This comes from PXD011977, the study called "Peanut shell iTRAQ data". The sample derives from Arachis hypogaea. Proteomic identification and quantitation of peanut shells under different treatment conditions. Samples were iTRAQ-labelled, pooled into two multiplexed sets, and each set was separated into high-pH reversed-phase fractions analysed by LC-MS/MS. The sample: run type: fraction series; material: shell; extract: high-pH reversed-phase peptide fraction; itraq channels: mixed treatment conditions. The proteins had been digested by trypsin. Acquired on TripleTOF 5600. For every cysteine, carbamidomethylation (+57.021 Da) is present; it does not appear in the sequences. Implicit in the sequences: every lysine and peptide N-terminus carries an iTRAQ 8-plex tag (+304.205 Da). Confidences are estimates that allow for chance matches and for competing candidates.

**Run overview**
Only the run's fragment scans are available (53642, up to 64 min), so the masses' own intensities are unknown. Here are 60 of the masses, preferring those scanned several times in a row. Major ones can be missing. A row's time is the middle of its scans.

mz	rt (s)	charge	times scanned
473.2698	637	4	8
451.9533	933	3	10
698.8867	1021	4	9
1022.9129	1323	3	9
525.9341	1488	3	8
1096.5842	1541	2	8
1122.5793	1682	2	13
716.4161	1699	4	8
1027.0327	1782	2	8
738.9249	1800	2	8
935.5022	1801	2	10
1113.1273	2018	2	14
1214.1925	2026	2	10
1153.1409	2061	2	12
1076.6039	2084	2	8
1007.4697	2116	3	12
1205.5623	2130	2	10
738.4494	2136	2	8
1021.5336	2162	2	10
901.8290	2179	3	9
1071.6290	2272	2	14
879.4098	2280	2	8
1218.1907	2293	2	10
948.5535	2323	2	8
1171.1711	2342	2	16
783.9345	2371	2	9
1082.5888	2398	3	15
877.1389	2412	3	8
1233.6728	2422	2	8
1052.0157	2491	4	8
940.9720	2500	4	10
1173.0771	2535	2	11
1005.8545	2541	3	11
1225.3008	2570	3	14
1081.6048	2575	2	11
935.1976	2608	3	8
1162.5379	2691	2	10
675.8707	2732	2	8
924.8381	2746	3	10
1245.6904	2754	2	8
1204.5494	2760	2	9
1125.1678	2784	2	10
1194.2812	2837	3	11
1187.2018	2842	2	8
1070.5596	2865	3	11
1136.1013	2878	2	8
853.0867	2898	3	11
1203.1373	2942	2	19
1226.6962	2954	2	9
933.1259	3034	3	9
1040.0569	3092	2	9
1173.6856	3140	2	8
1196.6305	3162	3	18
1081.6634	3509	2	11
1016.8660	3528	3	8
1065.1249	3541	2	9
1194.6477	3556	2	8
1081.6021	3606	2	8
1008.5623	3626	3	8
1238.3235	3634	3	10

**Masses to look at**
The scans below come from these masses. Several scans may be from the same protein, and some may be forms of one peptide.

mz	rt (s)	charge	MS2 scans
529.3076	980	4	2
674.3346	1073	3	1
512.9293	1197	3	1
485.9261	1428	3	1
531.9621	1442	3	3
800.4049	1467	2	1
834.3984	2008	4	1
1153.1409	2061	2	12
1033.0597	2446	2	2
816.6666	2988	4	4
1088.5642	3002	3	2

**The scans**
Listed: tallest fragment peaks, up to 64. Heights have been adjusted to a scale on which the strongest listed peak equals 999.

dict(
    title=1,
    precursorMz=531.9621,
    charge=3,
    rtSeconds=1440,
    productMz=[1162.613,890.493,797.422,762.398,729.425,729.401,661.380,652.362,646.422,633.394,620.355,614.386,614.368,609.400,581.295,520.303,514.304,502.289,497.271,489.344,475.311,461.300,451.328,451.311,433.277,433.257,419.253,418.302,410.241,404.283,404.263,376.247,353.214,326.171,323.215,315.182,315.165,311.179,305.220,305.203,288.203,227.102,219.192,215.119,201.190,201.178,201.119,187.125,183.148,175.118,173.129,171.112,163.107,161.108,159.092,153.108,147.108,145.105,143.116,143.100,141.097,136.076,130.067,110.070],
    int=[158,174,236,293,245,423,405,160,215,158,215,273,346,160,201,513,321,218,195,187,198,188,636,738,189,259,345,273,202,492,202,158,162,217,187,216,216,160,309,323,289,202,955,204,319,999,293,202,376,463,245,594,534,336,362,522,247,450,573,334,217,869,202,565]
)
Assignments: 175.118 y1 +R | 288.203 y2 +I | 514.304 y4 +PE | 661.380 y5 +F | 890.493 y7 +QT | 433.277 b1 +Q | 520.303 b2 +S | 633.394 b3 +L | 497.271 y4-NH3 | 502.289 b2-H2O
Candidate peptides: {"QSLAQTFPEIR": "high, 90%"}
Protein: EngC GTPase domain-containing protein (Ahy_B10g101576, A0A444WZT1)

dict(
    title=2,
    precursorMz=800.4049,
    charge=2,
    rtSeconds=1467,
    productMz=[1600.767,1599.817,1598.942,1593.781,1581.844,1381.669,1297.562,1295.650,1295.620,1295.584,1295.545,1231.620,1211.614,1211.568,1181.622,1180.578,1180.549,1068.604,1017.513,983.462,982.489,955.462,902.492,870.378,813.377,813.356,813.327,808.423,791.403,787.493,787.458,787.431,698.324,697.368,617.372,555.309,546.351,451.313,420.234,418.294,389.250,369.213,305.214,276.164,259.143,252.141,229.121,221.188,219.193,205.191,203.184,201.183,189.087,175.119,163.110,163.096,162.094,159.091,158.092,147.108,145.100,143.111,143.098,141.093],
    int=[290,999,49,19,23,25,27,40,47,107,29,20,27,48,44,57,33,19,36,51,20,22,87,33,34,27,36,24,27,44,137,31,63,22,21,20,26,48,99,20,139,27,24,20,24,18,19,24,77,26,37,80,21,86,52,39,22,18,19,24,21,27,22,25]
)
Assignments: 175.119 y1 +R | 276.164 y2 +T | 389.250 y3 +I | 617.372 y5 +ID | 787.458 y7 +GL | 902.492 y8 +D | 1017.513 y9 +D | 1180.578 y10 +Y | 420.234 b1 +D | 698.324 b3 +YD | 813.356 b4 +D | 870.378 b5 +G | 983.462 b6 +L | 1211.568 b8 +ID | 158.092 y1-NH3 | 259.143 y2-NH3 | 555.309 a2 | 955.462 a6 | 791.403 parent-H2O++ | 1599.817 parent
Candidate peptides: {"DYDDGLIDITR": "very high, 99%"}
Protein: Pectate lyase (DS421_19g669300, A0A6B9VCX0)

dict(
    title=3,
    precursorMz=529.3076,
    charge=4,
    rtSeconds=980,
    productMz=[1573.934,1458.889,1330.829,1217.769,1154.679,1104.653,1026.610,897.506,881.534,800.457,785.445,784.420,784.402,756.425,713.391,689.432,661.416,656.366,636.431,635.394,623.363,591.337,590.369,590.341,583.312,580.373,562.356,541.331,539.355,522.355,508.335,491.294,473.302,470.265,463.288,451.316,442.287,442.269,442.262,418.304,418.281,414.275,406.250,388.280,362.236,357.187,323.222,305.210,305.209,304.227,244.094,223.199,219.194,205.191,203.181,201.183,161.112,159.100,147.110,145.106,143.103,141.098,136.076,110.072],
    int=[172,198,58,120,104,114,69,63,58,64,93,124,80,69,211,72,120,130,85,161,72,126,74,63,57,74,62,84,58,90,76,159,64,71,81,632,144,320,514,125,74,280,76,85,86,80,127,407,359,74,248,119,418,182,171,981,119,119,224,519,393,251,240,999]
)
Assignments: 451.316 y1 +K | 635.394 y3 +PS | 1104.653 y7 | 1217.769 y8 +L | 1330.829 y9 +L | 1458.889 y11 +GA | 1573.934 y12 +D | 442.269 b1 +H | 541.331 b2 +V | 656.366 b3 +D | 713.391 b4 +G | 784.420 b5 +A | 897.506 b6 +L | 414.275 a1 | 756.425 a5 | 244.094 internal DGA | 110.072 imm(H) | 305.210 intact tag
Candidate peptides: {"HVDGALLALREPSK": "very high, 99%"}
Protein: RRM domain-containing protein (Ahy_A03g014797, A0A445DYM4)

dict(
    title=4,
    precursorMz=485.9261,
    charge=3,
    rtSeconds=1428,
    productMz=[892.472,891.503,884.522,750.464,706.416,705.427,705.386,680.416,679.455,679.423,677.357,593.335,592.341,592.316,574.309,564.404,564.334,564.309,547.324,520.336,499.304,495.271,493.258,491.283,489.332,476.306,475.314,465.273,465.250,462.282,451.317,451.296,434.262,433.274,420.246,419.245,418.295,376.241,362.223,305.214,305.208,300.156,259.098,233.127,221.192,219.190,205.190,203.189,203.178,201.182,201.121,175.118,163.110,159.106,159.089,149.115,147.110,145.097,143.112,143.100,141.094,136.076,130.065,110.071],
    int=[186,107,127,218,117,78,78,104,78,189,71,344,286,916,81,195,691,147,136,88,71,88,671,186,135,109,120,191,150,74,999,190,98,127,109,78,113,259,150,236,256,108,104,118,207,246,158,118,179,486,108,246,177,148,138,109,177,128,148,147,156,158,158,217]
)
Assignments: no assignments
Candidate peptides: unknown

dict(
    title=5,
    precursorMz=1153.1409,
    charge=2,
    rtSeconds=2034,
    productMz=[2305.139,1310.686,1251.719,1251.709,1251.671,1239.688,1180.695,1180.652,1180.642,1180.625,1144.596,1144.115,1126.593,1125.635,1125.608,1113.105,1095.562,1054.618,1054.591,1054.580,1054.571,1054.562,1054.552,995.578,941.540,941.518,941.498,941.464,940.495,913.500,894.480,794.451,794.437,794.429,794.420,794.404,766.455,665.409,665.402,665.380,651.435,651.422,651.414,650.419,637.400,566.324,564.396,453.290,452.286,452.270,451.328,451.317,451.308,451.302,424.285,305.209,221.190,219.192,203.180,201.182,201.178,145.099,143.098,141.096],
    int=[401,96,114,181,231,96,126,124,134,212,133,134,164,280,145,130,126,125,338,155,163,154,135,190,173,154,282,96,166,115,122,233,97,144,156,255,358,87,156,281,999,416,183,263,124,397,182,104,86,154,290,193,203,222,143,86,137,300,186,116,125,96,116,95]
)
Assignments: 451.317 y1 +K | 564.396 y2 +I | 651.435 y3 +S | 452.286 b1 +F | 566.324 b2 +N | 665.402 b3 +V | 794.437 b4 +E | 941.498 b5 +F | 1054.591 b6 +I | 1125.635 b7 +A | 1239.688 b9 +GG | 1310.686 b10 +A | 424.285 a1 | 637.400 a3 | 1144.115 parent-NH3++
Candidate peptides: {"FNVEFIAGGATQNSIK via the M+1 peak": "high, 90%"}

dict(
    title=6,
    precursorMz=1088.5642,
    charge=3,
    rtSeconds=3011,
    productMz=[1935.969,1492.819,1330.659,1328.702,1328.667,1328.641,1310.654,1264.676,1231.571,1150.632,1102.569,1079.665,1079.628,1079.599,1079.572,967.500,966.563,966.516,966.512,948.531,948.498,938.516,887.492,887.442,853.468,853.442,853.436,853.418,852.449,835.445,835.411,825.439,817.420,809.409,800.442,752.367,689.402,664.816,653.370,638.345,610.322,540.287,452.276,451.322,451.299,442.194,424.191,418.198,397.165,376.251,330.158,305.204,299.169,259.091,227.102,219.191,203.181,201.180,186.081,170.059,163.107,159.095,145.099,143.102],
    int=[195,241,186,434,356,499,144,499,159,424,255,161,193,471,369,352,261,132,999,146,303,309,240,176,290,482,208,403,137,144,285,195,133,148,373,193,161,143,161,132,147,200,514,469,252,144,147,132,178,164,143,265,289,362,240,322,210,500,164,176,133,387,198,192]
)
Assignments: 451.322 y1 +K | 653.370 y3 +SD | 800.442 y4 +F | 887.492 y5 +S | 1102.569 y7 +SQ | 1328.667 y9 +PE | 452.276 b1 +F | 638.345 b3 +GE | 853.436 b5 +NT | 966.516 b6 +I | 1079.599 b7 +I | 1150.632 b8 +A | 1264.676 b9 +N | 1492.819 b11 +ID | 1310.654 y9-H2O | 835.411 b5-H2O | 948.498 b6-H2O | 825.439 a5 | 299.169 internal IAN | 442.194 internal PESQ
Candidate peptides: {"FGENTIIANIDTGVWPESQSFSDK": "very high, 99%"}
Protein: Subtilisin-like protease (Ahy_B04g073491, A0A444ZQU9)

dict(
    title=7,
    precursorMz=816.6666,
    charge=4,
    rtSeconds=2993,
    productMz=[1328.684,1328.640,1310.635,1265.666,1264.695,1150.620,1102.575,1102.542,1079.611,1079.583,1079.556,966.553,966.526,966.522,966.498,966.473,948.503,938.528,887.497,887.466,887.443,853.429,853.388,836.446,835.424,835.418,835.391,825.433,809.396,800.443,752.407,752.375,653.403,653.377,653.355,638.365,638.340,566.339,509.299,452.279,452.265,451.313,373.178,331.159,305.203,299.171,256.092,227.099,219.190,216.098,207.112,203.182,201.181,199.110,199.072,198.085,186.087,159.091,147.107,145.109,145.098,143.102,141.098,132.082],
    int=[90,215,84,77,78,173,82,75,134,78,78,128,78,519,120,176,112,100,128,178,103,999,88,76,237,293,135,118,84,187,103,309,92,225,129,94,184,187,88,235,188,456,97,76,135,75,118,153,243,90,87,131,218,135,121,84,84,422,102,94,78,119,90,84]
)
The same neutral mass as scan 6, at another charge and at about the same time. Shared peaks include scan 6's b7, b8, b9, y1, y3, y4, y7 and y9.
Assignments: 451.313 y1 +K | 566.339 y2 +D | 653.377 y3 +S | 800.443 y4 +F | 887.466 y5 +S | 1102.575 y7 +SQ | 1328.684 y9 +PE | 452.279 b1 +F | 509.299 b2 +G | 638.340 b3 +E | 752.375 b4 +N | 853.429 b5 +T | 966.522 b6 +I | 1079.611 b7 +I | 1150.620 b8 +A | 1264.695 b9 +N | 1310.635 y9-H2O | 835.424 b5-H2O | 948.503 b6-H2O | 825.433 a5 | 186.087 internal AN | 198.085 internal NT-H2O | 216.098 internal NT | 227.099 internal PE | 299.171 internal IAN | 159.091 imm(W)
Candidate peptides: {"FGENTIIANIDTGVWPESQSFSDK": "very high, 99%"}
Protein: Subtilisin-like protease (Ahy_B04g073491, A0A444ZQU9)

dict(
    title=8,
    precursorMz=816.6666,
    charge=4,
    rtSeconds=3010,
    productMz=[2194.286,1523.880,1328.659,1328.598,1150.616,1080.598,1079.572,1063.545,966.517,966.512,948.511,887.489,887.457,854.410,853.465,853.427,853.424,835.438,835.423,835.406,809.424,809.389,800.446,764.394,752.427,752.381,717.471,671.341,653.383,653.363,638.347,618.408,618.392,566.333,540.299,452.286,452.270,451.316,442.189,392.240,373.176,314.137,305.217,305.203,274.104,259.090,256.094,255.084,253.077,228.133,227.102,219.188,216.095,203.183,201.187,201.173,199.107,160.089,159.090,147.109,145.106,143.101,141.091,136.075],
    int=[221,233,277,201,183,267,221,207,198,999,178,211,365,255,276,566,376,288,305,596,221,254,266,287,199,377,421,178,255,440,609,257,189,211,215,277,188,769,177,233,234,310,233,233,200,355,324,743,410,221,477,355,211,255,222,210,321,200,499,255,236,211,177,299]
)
Same precursor as scan 7 and at about the same time. The peaks in common include scan 7's b3, b4, b5, b6, y1, y3, y4 and y9.
Assignments: 451.316 y1 +K | 653.383 y3 +SD | 800.446 y4 +F | 887.489 y5 +S | 1328.659 y9 | 452.286 b1 +F | 638.347 b3 +GE | 752.381 b4 +N | 853.427 b5 +T | 966.517 b6 +I | 835.423 b5-H2O | 948.511 b6-H2O | 256.094 internal DTG-H2O | 274.104 internal DTG | 159.090 imm(W)
Candidate peptides: {"FGENTIIANIDTGVWPESQSFSDK": "high, 90%"}
Protein: Subtilisin-like protease (Ahy_B04g073491, A0A444ZQU9)

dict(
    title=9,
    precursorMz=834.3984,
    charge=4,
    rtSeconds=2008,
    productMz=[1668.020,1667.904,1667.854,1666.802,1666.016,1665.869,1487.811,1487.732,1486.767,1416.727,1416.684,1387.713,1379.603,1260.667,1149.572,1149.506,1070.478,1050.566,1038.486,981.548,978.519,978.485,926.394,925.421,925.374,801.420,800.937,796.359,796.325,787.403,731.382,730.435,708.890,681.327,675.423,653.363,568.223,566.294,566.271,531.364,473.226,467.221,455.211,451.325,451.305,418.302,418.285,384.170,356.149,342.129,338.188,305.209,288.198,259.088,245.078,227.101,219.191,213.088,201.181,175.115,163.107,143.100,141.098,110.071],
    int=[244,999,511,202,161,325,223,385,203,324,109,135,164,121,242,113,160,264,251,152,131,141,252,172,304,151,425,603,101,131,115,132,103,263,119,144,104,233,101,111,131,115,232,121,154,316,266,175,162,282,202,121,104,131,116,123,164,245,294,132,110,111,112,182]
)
Assignments: 338.188 y2 +YR | 467.221 y3 +E | 566.294 y4 +V | 681.327 y5 +D | 796.359 y6 +D | 925.374 y7 +E | 1038.486 y8 +L | 1379.603 y11 +PDE | 418.302 b1 +I | 675.423 b4 +ISG | 1050.566 b7 +PYD | 1416.727 b10 +THQ | 800.937 b12++ +AL | 978.519 b15++ +PEE | 1149.506 y9-H2O | 342.129 internal EPD | 356.149 internal PEE | 568.223 internal PEEPD | 110.071 imm(H)
Candidate peptides: {"IISGPYDTHQALPEEPDELEDDVEYR": "very high, 99%"}
Protein: polynucleotide adenylyltransferase (Ahy_B03g062427, A0A444ZUC6)

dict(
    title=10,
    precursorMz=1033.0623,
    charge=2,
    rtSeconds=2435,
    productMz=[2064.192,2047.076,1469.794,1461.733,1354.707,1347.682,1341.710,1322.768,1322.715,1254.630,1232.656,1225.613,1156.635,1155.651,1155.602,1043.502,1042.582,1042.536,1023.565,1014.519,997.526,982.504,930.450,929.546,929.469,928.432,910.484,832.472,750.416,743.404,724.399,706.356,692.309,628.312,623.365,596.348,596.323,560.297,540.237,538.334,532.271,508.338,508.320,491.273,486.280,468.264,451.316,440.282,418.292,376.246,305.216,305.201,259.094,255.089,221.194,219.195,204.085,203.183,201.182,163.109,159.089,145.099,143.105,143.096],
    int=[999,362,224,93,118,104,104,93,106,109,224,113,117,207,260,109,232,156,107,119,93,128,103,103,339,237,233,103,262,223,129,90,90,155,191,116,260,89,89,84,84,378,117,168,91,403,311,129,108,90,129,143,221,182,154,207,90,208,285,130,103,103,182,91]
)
Assignments: 451.316 y1 +K | 508.338 y2 +G | 623.365 y3 +D | 910.484 y5 +WT | 1023.565 y6 +L | 1322.715 y9 +GEL | 1469.794 y10 +F | 596.323 b2 +YQ | 743.404 b3 +F | 929.469 b5 +GE | 1042.536 b6 +L | 1155.651 b7 +L | 1341.710 b8 +W | 440.282 a1 | 159.089 imm(W)
Candidate peptides: {"YQFGELLWTDGK": "low, 50%", "YQFGELIWTDGK": "low, 50%"}
Protein: Subtilisin-like protease (Ahy_B04g073491, A0A444ZQU9)

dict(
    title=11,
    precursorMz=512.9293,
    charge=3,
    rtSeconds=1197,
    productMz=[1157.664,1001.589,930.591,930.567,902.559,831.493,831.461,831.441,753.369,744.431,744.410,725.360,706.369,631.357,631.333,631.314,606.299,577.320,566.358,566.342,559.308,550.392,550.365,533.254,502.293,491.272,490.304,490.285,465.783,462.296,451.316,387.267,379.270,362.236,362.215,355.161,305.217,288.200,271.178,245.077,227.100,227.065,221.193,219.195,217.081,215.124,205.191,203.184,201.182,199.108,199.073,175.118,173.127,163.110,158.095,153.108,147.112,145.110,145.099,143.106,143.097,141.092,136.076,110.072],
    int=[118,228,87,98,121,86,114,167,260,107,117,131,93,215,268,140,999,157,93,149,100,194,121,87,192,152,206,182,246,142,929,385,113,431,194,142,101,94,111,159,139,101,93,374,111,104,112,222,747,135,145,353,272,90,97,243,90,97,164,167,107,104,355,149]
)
Assignments: 175.118 y1 +R | 288.200 y2 +L | 387.267 y3 +V | 502.293 y4 +D | 631.333 y5 +E | 744.431 y6 +I | 831.461 y7 +S | 362.236 b1 +G | 490.285 b2 +Q | 577.320 b3 +S | 706.369 b4 +E | 158.095 y1-NH3 | 271.178 y2-NH3 | 559.308 b3-H2O | 462.296 a2
Candidate peptides: {"GQSESIEDVLR": "very high, 99%"}
Protein: Uncharacterized protein (Ahy_B10g106298, A0A444XAH7)

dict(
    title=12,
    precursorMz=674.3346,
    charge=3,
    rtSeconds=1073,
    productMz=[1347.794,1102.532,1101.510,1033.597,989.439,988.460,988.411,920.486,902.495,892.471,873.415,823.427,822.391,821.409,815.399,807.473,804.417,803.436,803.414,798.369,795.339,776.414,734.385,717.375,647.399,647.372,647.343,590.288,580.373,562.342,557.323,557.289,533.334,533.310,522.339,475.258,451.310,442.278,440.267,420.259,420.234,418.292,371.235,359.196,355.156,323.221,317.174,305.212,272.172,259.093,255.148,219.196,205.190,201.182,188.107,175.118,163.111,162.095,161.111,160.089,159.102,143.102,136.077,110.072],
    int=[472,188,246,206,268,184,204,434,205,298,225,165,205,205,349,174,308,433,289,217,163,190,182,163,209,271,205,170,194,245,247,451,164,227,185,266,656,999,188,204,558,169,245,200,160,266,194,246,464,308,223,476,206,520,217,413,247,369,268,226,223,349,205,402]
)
Assignments: 175.118 y1 +R | 272.172 y2 +P | 371.235 y3 +V | 442.278 y4 +A | 873.415 y8 | 1101.510 y10 +LD | 420.234 b1 +D | 647.372 b3 +LN | 734.385 b4 +S | 920.486 b6 +SV | 1033.597 b7 +L | 255.148 y2-NH3 | 717.375 b4-NH3 | 803.414 b5-H2O | 804.417 b5-NH3 | 902.495 b6-H2O | 305.212 intact tag
Candidate peptides: {"DLNSSVLDNSDN(deam)AVPR": "high, 90%", "DLNSSVLDN(deam)SDNAVPR": "very low, 10%"}
Protein: Peroxisomal membrane protein PEX14 (Ahy_B09g094983, A0A444XCK2)

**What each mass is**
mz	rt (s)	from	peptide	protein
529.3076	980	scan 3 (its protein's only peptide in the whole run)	HVDGALLALREPSK	RRM domain-containing protein (A0A445DYM4) (rests on one peptide)
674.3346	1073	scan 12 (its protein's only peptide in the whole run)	DLNSSVLDNSDN(deam)AVPR (site uncertain)	Peroxisomal membrane protein PEX14 (A0A444XCK2) (rests on one peptide)
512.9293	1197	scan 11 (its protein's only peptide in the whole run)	GQSESIEDVLR	Uncharacterized protein (A0A444XAH7) (rests on one peptide)
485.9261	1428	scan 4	unknown	-
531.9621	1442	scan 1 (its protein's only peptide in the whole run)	QSLAQTFPEIR	EngC GTPase domain-containing protein (A0A444WZT1) (rests on one peptide)
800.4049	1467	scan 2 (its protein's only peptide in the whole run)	DYDDGLIDITR	Pectate lyase (A0A6B9VCX0) (rests on one peptide)
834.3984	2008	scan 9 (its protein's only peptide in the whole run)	IISGPYDTHQALPEEPDELEDDVEYR	polynucleotide adenylyltransferase (A0A444ZUC6) (rests on one peptide)
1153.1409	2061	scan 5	FNVEFIAGGATQNSIK via the M+1 peak	-
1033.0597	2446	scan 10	YQFGELLWTDGK (I or L uncertain)	Subtilisin-like protease (A0A444ZQU9)
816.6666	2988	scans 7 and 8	FGENTIIANIDTGVWPESQSFSDK	Subtilisin-like protease (A0A444ZQU9)
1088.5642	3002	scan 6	FGENTIIANIDTGVWPESQSFSDK	Subtilisin-like protease (A0A444ZQU9)

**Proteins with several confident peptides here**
- Scans 6, 7, 8 and 10: 2 peptides of Subtilisin-like protease (Ahy_B04g073491, A0A444ZQU9). These scans cover residues 155-178 and 786-797 of its 810 residues.